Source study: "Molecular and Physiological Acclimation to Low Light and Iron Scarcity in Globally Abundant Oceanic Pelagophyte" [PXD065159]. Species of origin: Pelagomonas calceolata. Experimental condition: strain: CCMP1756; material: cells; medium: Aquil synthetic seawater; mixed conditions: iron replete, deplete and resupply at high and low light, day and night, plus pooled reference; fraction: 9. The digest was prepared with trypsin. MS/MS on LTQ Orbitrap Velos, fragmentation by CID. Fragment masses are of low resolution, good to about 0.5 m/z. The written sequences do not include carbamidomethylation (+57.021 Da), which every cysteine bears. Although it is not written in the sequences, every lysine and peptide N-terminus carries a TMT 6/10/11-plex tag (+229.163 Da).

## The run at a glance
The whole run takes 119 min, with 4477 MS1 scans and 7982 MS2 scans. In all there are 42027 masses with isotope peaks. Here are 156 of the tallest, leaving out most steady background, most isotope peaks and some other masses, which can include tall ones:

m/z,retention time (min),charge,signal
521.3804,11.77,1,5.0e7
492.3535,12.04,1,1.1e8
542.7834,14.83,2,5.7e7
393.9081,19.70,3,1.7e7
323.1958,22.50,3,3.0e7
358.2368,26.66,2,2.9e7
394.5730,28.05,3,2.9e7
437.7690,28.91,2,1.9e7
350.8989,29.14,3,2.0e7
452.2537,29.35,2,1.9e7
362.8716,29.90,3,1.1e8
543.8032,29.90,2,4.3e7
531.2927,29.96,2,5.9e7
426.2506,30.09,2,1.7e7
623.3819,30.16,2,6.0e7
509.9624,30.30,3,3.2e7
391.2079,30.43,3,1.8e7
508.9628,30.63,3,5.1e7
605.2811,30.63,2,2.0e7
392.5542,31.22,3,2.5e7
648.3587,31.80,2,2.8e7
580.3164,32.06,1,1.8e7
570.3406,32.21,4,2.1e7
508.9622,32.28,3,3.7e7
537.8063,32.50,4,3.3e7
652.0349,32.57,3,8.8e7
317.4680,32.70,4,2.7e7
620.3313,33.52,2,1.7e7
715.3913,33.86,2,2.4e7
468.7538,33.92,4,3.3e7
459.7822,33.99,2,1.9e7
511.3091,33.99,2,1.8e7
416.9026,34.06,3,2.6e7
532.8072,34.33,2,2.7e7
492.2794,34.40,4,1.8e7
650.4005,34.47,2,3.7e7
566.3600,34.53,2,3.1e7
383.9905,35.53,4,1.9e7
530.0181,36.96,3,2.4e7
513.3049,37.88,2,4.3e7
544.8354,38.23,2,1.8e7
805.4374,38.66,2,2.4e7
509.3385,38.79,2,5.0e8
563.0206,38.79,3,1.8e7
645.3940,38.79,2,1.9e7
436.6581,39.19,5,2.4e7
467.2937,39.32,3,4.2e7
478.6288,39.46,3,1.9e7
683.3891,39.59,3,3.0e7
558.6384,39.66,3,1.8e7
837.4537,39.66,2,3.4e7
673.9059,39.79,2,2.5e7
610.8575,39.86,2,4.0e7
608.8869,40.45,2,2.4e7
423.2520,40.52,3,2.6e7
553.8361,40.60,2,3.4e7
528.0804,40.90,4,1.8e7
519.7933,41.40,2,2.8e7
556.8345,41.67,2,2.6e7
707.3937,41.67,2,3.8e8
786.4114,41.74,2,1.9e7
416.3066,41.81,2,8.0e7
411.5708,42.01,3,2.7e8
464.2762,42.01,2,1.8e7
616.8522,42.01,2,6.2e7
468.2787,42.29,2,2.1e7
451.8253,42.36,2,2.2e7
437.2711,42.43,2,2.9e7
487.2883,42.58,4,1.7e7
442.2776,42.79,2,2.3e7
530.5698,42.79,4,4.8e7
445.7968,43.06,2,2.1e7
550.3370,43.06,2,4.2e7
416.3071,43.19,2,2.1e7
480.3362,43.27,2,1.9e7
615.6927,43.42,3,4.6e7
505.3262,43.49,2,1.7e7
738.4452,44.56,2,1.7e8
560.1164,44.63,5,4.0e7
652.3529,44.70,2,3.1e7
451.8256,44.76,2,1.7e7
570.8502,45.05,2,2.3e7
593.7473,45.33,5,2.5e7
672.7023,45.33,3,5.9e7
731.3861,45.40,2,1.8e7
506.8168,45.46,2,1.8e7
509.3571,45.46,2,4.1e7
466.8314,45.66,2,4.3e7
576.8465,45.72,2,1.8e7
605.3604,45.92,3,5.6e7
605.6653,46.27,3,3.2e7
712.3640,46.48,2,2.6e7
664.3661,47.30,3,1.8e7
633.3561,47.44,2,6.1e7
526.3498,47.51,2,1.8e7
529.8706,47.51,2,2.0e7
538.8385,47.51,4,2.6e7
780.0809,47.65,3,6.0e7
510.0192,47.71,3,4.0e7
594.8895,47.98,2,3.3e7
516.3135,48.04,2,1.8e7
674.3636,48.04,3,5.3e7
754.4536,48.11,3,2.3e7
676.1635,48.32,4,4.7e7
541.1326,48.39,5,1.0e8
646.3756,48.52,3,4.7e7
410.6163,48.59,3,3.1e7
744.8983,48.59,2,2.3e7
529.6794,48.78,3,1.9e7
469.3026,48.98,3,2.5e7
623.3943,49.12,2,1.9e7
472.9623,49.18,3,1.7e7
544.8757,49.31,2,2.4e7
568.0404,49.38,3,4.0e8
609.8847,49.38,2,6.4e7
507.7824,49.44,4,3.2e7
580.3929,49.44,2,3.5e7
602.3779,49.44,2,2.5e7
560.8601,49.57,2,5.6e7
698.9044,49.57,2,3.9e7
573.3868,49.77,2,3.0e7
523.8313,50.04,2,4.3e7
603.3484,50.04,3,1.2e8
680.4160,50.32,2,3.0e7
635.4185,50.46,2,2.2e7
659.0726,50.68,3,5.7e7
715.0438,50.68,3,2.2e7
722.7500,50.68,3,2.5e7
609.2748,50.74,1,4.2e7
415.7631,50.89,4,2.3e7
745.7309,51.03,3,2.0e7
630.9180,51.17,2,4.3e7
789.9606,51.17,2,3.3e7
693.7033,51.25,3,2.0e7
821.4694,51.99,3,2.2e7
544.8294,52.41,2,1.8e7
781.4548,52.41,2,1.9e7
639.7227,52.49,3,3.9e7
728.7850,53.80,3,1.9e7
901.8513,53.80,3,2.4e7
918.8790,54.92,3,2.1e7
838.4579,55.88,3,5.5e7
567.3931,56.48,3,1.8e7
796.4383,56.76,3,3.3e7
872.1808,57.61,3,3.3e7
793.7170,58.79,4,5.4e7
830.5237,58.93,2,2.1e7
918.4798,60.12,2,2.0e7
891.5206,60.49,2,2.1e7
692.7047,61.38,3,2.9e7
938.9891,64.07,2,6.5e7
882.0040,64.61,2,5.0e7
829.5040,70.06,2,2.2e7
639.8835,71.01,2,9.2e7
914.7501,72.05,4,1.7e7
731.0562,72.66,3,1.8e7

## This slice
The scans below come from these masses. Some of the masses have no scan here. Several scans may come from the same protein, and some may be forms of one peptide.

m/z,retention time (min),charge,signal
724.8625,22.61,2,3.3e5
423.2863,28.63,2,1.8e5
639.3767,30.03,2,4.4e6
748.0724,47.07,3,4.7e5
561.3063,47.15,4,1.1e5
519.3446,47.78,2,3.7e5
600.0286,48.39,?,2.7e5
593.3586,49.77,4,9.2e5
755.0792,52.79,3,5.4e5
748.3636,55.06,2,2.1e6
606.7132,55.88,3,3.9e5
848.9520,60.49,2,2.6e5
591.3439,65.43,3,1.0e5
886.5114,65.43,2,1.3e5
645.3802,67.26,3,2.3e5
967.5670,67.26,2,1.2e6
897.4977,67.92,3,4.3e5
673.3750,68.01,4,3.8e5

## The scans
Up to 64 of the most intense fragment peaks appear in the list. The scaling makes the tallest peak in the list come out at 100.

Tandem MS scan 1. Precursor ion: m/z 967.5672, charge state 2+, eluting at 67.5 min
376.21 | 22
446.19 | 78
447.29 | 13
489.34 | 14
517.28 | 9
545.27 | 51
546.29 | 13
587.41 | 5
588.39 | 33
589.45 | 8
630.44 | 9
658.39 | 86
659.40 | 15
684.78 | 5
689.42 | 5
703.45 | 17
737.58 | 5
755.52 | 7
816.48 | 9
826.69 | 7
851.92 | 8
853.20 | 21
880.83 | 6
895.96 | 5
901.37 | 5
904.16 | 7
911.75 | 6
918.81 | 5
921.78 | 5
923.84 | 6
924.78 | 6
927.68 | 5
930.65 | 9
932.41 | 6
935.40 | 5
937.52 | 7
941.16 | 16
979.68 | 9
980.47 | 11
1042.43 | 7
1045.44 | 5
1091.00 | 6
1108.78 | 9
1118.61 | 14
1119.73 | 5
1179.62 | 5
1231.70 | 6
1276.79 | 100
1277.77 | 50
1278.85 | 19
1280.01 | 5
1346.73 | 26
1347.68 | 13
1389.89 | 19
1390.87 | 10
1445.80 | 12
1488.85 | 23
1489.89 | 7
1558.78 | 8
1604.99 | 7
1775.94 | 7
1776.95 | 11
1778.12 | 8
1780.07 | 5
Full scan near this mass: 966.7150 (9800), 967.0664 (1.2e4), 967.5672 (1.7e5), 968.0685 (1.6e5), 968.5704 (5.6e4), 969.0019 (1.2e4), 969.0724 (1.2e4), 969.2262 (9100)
Matched peaks:
ion	m/z
y1	376.21
y2	489.34
y3	588.39
y4	703.45
y5	816.48
y6	979.68
y7	1108.78
y8	1179.62
y9	1276.79
y10	1389.89
y11	1488.85
b2	446.19
b3	545.27
b4	658.39
b5	755.52
b8	1118.61
b9	1231.70
b10	1346.73
b11	1445.80
b12	1558.78
b5-H2O	737.58
b7-H2O	937.52
a3	517.28
a4	630.44
b2+i	447.29
b3+i	546.29
y3+i	589.45
b4+i	659.40
b8+i	1119.73
y9+i	1277.77
b10+i	1347.68
y10+i	1390.87
y11+i	1489.89
Matches:
1) TDVLPAEYIDVLK: very strong
From: ABC1 atypical kinase-like domain-containing protein (PCAL00307_LOCUS1469, A0A7S3ZKD4)

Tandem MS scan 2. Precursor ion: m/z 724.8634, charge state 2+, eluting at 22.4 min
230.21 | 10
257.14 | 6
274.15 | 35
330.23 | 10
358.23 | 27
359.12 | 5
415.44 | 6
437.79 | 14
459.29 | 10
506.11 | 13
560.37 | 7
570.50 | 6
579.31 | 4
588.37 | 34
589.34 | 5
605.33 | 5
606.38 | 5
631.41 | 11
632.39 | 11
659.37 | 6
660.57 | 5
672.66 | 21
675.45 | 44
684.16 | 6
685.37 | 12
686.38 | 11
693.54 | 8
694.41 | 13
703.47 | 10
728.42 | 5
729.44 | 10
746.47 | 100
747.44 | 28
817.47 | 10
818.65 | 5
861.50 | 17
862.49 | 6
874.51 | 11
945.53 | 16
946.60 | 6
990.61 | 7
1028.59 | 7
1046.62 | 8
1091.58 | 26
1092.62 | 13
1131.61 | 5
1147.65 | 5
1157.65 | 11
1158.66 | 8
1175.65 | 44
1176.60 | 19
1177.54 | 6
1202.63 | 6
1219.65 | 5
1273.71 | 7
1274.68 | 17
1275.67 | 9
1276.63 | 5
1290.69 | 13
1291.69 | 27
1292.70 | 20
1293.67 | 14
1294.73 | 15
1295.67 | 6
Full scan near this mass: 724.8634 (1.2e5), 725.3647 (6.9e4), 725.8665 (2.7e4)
Matched peaks:
ion	m/z
y2	274.15
y6	632.39
y7	746.47
y8	861.50
y9	990.61
y10	1091.58
b1	358.23
b2	459.29
b3	588.37
b4	703.47
b5	817.47
b6	874.51
b7	945.53
b8	1046.62
b9	1175.65
b10	1274.68
y2-NH3	257.14
y7-H2O	728.42
y7-NH3	729.44
b3-H2O	570.50
b4-H2O	685.37
b8-H2O	1028.59
b9-H2O	1157.65
a1	330.23
a3	560.37
a4	675.45
a9	1147.65
b1+i	359.12
b3+i	589.34
y7+i	747.44
b5+i	818.65
y8+i	862.49
b7+i	946.60
y10+i	1092.62
b9-H2O+i	1158.66
b9+i	1176.60
b10+i	1275.67
Matches:
1) QTEDNGATEVR: very strong
From: PPM-type phosphatase domain-containing protein (PECAL_3P03050, A0A8J2WY03)

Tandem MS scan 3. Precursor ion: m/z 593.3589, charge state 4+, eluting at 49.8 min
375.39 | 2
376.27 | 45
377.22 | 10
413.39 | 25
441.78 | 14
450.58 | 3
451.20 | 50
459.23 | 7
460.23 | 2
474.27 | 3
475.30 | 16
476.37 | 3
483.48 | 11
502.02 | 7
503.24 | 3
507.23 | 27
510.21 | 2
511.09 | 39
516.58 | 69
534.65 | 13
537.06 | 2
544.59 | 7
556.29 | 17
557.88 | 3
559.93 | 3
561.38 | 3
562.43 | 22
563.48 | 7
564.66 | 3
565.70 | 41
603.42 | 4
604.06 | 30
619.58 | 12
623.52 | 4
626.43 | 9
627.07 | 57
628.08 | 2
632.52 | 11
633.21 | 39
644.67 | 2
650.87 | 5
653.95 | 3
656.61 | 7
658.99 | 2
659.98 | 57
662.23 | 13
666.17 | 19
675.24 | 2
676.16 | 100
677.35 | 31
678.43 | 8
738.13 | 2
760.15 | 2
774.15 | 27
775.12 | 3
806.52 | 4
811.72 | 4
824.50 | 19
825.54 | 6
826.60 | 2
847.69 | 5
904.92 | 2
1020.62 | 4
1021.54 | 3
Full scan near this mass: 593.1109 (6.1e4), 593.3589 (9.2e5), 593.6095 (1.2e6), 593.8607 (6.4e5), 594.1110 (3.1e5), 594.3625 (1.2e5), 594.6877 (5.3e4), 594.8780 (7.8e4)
Matched peaks:
ion	m/z
y1	376.27
y2	475.30
y3	562.43
y4	677.35
y5	824.50
y7	1020.62
y7²⁺	511.09
b6²⁺	534.65
b8²⁺	619.58
b9²⁺	676.16
b9³⁺	451.20
b10³⁺	483.48
b11²⁺	774.15
b11³⁺	516.58
b12²⁺	847.69
b12³⁺	565.70
b13³⁺	604.06
b2-H2O	626.43
y1+i	377.22
y2+i	476.37
y3+i	563.48
y4+i	678.43
y5+i	825.54
y7+i	1021.54
Matches:
1) KGGQTHLGLPVFDSVK: strong
From: Succinate--CoA ligase [ADP-forming] subunit alpha, mitochondrial (PECAL_4P06560, A0A8J2SSG9)

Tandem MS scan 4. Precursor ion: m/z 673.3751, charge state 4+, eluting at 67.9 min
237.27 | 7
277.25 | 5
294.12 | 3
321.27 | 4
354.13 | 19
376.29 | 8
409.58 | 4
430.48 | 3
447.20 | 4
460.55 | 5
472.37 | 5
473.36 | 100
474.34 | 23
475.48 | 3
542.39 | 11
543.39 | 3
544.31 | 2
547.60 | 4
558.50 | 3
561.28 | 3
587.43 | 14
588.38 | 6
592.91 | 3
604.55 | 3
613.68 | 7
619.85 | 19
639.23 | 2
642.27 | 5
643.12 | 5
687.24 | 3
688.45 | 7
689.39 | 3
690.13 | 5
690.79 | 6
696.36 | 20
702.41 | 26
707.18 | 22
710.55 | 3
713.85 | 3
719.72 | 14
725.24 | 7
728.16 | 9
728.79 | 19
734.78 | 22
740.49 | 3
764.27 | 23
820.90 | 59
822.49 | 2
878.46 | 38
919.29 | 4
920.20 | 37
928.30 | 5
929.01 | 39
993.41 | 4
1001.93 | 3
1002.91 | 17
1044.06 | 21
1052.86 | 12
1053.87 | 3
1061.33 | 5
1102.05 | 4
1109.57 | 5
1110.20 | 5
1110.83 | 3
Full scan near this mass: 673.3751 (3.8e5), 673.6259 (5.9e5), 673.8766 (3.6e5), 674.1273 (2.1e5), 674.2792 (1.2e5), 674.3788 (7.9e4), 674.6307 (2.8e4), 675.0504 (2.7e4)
Matched peaks:
ion	m/z
y1	376.29
y2	473.36
y3	587.43
y4	688.45
b2	430.48
b11²⁺	707.18
b12²⁺	764.27
b13²⁺	820.90
b14²⁺	878.46
b17²⁺	1052.86
b18²⁺	1109.57
y2+i	474.34
y3+i	588.38
y4+i	689.39
Matches:
1) SIGGELIERVENIDTFTNPK: very strong
From: phenylalanine--tRNA ligase (PCAL00307_LOCUS6364, A0A7S3ZQR2)

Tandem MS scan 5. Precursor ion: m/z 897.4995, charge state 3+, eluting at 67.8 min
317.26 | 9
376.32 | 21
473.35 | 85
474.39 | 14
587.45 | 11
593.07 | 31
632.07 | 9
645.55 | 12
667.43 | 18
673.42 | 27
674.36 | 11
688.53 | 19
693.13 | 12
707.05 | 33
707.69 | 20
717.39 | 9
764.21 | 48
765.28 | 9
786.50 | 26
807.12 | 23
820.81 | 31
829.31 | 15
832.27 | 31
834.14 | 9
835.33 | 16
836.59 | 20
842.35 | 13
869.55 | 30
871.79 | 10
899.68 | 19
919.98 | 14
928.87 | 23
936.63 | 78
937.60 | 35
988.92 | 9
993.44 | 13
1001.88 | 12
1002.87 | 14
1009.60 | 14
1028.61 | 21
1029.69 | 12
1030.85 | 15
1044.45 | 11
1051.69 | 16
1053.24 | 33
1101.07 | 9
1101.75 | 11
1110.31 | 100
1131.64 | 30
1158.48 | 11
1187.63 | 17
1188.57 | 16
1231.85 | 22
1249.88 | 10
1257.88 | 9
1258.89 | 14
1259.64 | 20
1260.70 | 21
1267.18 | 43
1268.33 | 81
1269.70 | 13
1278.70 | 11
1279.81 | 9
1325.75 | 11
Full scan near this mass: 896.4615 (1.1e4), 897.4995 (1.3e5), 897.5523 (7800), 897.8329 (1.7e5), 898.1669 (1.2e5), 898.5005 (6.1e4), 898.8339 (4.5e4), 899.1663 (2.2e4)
Same neutral mass as scan 4, at another charge and at about the same time. Recurring here: that scan's b11²⁺, b12²⁺, b13²⁺, y1, y2, y3 and y4.
Matched peaks:
ion	m/z
y1	376.32
y2	473.35
y3	587.45
y4	688.53
y6	936.63
y7	1051.69
y9	1278.70
y12²⁺	832.27
y15²⁺	1009.60
y19²⁺	1187.63
b1	317.26
b5	673.42
b6	786.50
b7	899.68
b8	1028.61
b9²⁺	593.07
b11²⁺	707.05
b12²⁺	764.21
b13²⁺	820.81
b15²⁺	928.87
b19²⁺	1158.48
y9-H2O	1260.70
y2+i	474.39
b5+i	674.36
y6+i	937.60
b8+i	1029.69
y9+i	1279.81
Matches:
1) SIGGELIERVENIDTFTNPK: very strong
From: phenylalanine--tRNA ligase (PCAL00307_LOCUS6364, A0A7S3ZQR2)

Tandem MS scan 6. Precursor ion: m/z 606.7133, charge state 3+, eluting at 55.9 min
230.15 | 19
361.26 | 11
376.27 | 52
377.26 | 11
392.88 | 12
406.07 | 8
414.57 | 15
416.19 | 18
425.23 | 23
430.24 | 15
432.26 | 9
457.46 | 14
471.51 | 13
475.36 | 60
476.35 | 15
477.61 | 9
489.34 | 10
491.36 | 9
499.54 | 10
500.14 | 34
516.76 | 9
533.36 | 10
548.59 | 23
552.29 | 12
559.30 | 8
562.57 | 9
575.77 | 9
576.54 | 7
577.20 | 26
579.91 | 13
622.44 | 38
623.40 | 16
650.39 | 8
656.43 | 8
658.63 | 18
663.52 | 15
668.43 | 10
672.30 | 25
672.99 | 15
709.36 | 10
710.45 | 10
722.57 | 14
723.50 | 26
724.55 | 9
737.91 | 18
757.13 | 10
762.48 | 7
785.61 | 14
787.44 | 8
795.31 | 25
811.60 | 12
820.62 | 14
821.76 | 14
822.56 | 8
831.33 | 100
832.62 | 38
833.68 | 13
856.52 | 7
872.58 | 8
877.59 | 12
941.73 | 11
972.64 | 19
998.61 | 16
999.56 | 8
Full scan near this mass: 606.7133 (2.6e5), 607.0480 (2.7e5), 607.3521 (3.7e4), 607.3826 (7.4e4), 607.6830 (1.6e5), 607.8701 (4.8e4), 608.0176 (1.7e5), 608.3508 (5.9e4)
Matched peaks:
ion	m/z
y1	376.27
y2	475.36
y3	622.44
y4	723.50
y5	820.62
y6	877.59
b6²⁺	471.51
b7	998.61
b7²⁺	500.14
b8²⁺	548.59
b4-NH3	710.45
b10-H2O²⁺	663.52
y1+i	377.26
y2+i	476.35
y3+i	623.40
y4+i	724.55
b7+i	999.56
Matches:
1) DRLLTLGPTFVK: very strong
From: ABC1 atypical kinase-like domain-containing protein (PCAL00307_LOCUS1469, A0A7S3ZKD4)

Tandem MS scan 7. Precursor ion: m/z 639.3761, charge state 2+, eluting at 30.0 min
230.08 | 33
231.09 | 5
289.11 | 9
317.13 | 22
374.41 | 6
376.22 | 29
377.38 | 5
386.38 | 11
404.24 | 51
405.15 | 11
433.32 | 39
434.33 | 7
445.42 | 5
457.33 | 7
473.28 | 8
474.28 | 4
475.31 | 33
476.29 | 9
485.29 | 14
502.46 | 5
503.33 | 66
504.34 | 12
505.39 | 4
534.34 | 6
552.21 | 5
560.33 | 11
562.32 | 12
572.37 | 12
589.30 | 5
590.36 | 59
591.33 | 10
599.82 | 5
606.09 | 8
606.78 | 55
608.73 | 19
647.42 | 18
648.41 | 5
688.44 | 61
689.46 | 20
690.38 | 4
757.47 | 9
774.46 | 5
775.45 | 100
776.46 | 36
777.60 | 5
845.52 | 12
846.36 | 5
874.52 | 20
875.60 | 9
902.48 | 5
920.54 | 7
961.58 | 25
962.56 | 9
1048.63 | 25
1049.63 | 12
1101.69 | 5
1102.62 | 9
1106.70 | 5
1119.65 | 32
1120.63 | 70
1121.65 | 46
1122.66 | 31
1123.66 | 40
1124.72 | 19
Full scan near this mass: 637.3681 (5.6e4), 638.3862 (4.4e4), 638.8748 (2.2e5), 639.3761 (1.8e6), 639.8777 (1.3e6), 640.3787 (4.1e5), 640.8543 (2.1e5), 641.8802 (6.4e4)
Matched peaks:
ion	m/z
y2	433.32
y3	534.34
y5	688.44
y6	775.45
y7	874.52
y8	961.58
b1	317.13
b2	404.24
b3	503.33
b4	590.36
b5	647.42
b7	845.52
b8	902.48
y6-H2O	757.47
b2-H2O	386.38
b3-H2O	485.29
b4-H2O	572.37
a1	289.11
a3	475.31
a4	562.32
a2 or y1	376.22
b2+i	405.15
y2+i	434.33
b3+i	504.34
b4+i	591.33
b5+i	648.41
y5+i	689.46
y6+i	776.46
b7+i	846.36
y7+i	875.60
y8+i	962.56
Matches:
1) SSVSGPTGK: very strong
From: ABC1 atypical kinase-like domain-containing protein (PCAL00307_LOCUS1469, A0A7S3ZKD4)

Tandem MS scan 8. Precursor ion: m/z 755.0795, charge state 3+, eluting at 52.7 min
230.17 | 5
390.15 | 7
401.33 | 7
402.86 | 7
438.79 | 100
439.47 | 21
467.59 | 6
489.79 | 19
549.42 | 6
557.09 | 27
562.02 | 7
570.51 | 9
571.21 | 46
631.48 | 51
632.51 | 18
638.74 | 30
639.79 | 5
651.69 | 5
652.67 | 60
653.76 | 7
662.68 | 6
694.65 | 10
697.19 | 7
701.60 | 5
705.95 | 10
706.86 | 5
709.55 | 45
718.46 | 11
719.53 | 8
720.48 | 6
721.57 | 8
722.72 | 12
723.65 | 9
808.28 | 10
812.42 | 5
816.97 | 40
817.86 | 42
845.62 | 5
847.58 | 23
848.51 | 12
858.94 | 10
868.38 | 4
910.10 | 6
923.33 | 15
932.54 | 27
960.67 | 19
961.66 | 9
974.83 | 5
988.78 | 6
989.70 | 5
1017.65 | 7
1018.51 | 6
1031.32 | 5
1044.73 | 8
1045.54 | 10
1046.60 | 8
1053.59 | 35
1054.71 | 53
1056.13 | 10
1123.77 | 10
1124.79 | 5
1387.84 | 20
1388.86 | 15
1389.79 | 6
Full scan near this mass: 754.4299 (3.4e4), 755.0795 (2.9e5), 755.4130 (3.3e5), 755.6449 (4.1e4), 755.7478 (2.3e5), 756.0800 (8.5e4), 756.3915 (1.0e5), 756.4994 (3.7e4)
Matched peaks:
ion	m/z
y3	401.33
y5	631.48
y7	847.58
y8	960.67
y9	1123.77
y11	1387.84
y11²⁺	694.65
b4²⁺	438.79
b6²⁺	571.21
b7²⁺	652.67
b10²⁺	816.97
b13²⁺	988.78
b14²⁺	1045.54
b10-H2O²⁺	808.28
b12-H2O²⁺	923.33
y5+i	632.51
y7+i	848.51
y8+i	961.66
y9+i	1124.79
y11+i	1388.86
Matches:
1) SKSDTYYLTDTELLR: very strong
From: phenylalanine--tRNA ligase (PCAL00307_LOCUS6364, A0A7S3ZQR2)

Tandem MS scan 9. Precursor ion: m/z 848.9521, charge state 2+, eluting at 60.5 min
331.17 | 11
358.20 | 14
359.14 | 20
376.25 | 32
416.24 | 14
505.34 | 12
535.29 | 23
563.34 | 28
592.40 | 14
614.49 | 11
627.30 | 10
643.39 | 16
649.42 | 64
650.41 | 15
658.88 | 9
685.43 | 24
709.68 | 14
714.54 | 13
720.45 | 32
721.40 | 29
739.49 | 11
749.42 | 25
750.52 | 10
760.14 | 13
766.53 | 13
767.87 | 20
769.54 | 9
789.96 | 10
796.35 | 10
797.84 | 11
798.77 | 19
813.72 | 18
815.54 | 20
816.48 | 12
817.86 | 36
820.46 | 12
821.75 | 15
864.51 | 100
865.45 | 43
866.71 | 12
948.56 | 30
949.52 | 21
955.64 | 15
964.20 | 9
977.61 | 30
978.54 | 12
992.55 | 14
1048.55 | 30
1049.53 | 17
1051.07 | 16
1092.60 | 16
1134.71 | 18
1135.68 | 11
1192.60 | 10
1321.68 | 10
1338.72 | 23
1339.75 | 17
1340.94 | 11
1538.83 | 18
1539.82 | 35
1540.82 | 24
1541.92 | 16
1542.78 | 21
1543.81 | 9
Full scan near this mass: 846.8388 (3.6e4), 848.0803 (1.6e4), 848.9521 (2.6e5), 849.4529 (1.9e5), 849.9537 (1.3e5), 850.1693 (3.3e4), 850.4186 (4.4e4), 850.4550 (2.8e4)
Matched peaks:
ion	m/z
y1	376.25
y2	505.34
y3	592.40
y4	649.42
y5	720.45
y7	948.56
y8	1134.71
y10	1338.72
b1	359.14
b2	416.24
b3	563.34
b4	749.42
b5	864.51
b6	977.61
b7	1048.55
b9	1192.60
b10	1321.68
y1-H2O	358.20
y6-H2O	815.54
a1	331.17
a3	535.29
y4+i	650.41
b4+i	750.52
b5+i	865.45
y7+i	949.52
b6+i	978.54
b7+i	1049.53
y8+i	1135.68
y10+i	1339.75
Matches:
1) EGFWDLAGSEK: very strong
From: monogalactosyldiacylglycerol synthase (PECAL_1P31660, A0A8J2WFQ1)

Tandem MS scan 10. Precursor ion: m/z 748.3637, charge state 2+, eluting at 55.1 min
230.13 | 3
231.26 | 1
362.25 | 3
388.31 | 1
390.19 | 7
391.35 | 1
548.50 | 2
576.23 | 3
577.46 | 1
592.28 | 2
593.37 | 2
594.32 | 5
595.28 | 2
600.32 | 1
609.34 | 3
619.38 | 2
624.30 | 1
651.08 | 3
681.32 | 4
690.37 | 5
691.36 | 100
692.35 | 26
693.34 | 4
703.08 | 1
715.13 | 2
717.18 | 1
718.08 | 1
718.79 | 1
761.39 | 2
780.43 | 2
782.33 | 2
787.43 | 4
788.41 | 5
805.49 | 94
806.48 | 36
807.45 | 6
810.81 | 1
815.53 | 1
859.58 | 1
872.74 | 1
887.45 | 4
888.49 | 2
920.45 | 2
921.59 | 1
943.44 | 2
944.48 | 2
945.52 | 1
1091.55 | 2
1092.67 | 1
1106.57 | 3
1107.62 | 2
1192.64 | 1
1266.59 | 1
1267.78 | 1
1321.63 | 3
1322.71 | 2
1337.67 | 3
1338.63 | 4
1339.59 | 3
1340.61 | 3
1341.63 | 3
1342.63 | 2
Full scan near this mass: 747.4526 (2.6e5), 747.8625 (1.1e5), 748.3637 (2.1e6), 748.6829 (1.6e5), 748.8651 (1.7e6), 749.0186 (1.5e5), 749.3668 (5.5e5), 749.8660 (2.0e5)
Matched peaks:
ion	m/z
y5	609.34
y7	805.49
y9	1106.57
b1	390.19
b2	576.23
b3	691.36
b5	887.45
b6	944.48
b7	1091.55
b8	1192.64
b9	1321.63
y6-H2O	690.37
y7-H2O	787.43
a1	362.25
b1+i	391.35
b3+i	692.35
y7+i	806.48
b5+i	888.49
b6+i	945.52
b7+i	1092.67
y9+i	1107.62
b9+i	1322.71
Matches:
1) CWDPVGFTER: very strong
From: Uncharacterized protein (PECAL_5P20630, A0A8J2X2D1)

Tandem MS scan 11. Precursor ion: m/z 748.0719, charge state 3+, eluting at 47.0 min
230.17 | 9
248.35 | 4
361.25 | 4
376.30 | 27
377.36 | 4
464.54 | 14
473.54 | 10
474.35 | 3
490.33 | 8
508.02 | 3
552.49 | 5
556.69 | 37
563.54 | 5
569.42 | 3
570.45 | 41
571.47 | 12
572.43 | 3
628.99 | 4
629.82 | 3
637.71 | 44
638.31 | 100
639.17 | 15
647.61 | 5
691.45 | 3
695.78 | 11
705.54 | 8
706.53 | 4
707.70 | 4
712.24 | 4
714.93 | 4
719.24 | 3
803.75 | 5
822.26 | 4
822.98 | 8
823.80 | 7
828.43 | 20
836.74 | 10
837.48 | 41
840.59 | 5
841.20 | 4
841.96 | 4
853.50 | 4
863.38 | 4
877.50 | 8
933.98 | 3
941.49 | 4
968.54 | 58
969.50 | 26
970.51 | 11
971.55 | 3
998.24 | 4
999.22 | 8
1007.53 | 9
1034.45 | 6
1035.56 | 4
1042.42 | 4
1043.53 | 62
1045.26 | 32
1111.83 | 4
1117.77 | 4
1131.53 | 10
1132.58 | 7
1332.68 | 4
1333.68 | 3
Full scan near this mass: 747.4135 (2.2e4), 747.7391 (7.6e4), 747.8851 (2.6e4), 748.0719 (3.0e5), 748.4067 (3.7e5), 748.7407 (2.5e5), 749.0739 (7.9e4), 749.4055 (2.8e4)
Matched peaks:
ion	m/z
y1	376.30
y2	473.54
y3	570.45
y4²⁺	464.54
y5²⁺	508.02
y6	1111.83
y6²⁺	556.69
y7²⁺	638.31
y8²⁺	695.78
y10²⁺	803.75
y12²⁺	941.49
b1	361.25
b2	490.33
b5	853.50
b6	968.54
b7	1131.53
b10²⁺	836.74
b12²⁺	933.98
y3-H2O	552.49
y7-H2O²⁺	628.99
y1+i	377.36
y2+i	474.35
y3+i	571.47
b6+i	969.50
b7+i	1132.58
Matches:
1) MEFSEDYPSKPPK: very strong
From: SUMO-conjugating enzyme UBC9 (PCAL00307_LOCUS11927, A0A7S3ZX43)

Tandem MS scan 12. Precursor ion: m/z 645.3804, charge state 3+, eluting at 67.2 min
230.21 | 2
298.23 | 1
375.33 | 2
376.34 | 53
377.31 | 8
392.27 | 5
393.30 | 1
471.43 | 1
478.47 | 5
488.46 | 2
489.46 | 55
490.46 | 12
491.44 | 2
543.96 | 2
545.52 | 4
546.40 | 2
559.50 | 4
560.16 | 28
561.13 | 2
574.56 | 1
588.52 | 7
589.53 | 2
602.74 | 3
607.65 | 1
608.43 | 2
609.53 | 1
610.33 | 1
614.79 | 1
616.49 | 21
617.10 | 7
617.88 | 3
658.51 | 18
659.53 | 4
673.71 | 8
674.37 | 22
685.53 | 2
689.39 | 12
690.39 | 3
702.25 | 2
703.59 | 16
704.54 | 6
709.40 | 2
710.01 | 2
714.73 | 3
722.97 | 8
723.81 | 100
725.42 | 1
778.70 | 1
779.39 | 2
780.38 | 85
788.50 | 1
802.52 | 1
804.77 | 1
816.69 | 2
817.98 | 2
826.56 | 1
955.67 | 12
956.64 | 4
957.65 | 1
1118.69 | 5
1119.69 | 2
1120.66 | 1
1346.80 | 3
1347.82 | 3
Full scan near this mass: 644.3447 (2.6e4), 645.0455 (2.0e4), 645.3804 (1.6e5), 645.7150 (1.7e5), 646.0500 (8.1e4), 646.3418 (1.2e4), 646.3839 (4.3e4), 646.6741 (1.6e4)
The same neutral mass as scan 1, at another charge and at about the same time. Recurring here: that scan's b4, b8, b10, y1, y2, y3, y4 and y5.
Matched peaks:
ion	m/z
y1	376.34
y2	489.46
y3	588.52
y4	703.59
y5	816.69
b3	545.52
b4	658.51
b6	826.56
b7	955.67
b7²⁺	478.47
b8	1118.69
b8²⁺	560.16
b9²⁺	616.49
b10	1346.80
b11²⁺	723.81
b12²⁺	780.38
b11-H2O²⁺	714.73
y1+i	377.31
b3+i	546.40
y3+i	589.53
b4+i	659.53
y4+i	704.54
b7+i	956.64
b8+i	1119.69
b10+i	1347.82
Matches:
1) TDVLPAEYIDVLK: very strong
From: ABC1 atypical kinase-like domain-containing protein (PCAL00307_LOCUS1469, A0A7S3ZKD4)

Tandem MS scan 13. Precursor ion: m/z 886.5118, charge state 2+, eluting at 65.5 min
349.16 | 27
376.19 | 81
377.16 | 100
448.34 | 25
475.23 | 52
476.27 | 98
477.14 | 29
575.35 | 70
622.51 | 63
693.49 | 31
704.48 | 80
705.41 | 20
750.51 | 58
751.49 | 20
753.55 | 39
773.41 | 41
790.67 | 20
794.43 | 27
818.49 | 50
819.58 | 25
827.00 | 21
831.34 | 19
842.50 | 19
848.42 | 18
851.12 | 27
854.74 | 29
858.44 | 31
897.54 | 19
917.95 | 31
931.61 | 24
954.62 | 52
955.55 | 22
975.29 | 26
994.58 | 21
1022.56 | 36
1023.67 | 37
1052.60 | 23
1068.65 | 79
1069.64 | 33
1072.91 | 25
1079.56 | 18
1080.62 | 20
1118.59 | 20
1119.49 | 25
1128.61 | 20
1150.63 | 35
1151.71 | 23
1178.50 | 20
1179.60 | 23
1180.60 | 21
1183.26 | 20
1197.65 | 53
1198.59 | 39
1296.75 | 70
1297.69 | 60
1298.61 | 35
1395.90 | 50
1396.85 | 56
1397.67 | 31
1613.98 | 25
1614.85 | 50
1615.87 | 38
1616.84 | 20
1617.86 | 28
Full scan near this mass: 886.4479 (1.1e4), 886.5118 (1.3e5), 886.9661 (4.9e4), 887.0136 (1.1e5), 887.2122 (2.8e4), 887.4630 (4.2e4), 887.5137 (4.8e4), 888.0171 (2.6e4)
Matched peaks:
ion	m/z
y1	376.19
y2	475.23
y3	622.51
y4	693.49
y5	750.51
y6	897.54
y7	954.62
y8	1068.65
y9	1197.65
y10	1296.75
y11	1395.90
b1	377.16
b2	476.27
b3	575.35
b4	704.48
b5	818.49
b7	1022.56
b8	1079.56
b9	1150.63
b11	1396.85
y9-H2O	1179.60
b6-NH3	858.44
a1	349.16
a2	448.34
a7	994.58
b2+i	477.14
b4+i	705.41
y5+i	751.49
b5+i	819.58
y7+i	955.55
y8+i	1069.64
b9+i	1151.71
y9+i	1198.59
b11+i	1397.67
Matches:
1) FVVENGFGAFVK: very strong
From: monogalactosyldiacylglycerol synthase (PECAL_1P31660, A0A8J2WFQ1)

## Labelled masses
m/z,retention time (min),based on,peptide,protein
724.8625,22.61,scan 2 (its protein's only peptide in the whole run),QTEDNGATEVR,PPM-type phosphatase domain-containing protein (A0A8J2WY03) (rests on one peptide)
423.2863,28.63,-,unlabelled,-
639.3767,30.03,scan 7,SSVSGPTGK,ABC1 atypical kinase-like domain-containing protein (A0A7S3ZKD4)
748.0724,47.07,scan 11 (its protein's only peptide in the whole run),MEFSEDYPSKPPK,SUMO-conjugating enzyme UBC9 (A0A7S3ZX43) (rests on one peptide)
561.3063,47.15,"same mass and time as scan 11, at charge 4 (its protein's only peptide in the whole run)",MEFSEDYPSKPPK,SUMO-conjugating enzyme UBC9 (A0A7S3ZX43) (rests on one peptide)
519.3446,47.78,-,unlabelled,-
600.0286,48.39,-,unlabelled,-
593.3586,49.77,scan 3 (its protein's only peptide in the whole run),KGGQTHLGLPVFDSVK,"Succinate--CoA ligase [ADP-forming] subunit alpha, mitochondrial (A0A8J2SSG9) (rests on one peptide)"
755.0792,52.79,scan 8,SKSDTYYLTDTELLR,phenylalanine--tRNA ligase (A0A7S3ZQR2)
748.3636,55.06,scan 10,CWDPVGFTER,Uncharacterized protein (A0A8J2X2D1)
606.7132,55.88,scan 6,DRLLTLGPTFVK,ABC1 atypical kinase-like domain-containing protein (A0A7S3ZKD4)
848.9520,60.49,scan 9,EGFWDLAGSEK,monogalactosyldiacylglycerol synthase (A0A8J2WFQ1)
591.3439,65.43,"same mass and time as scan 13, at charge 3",FVVENGFGAFVK,monogalactosyldiacylglycerol synthase (A0A8J2WFQ1)
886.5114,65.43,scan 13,FVVENGFGAFVK,monogalactosyldiacylglycerol synthase (A0A8J2WFQ1)
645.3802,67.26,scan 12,TDVLPAEYIDVLK,ABC1 atypical kinase-like domain-containing protein (A0A7S3ZKD4)
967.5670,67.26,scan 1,TDVLPAEYIDVLK,ABC1 atypical kinase-like domain-containing protein (A0A7S3ZKD4)
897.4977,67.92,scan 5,SIGGELIERVENIDTFTNPK,phenylalanine--tRNA ligase (A0A7S3ZQR2)
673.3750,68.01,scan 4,SIGGELIERVENIDTFTNPK,phenylalanine--tRNA ligase (A0A7S3ZQR2)

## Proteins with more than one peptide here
- Scans 1, 6, 7 and 12: 3 peptides of ABC1 atypical kinase-like domain-containing protein (PCAL00307_LOCUS1469, A0A7S3ZKD4). These scans cover residues 95-103, 166-177 and 186-198 of its 743 residues.
- Scans 4, 5 and 8: 2 peptides of phenylalanine--tRNA ligase (PCAL00307_LOCUS6364, A0A7S3ZQR2). These scans cover residues 140-154 and 372-391 of its 435 residues.
- Scans 9 and 13: 2 peptides of monogalactosyldiacylglycerol synthase (PECAL_1P31660, A0A8J2WFQ1). These scans cover residues 261-271 and 400-411 of its 466 residues.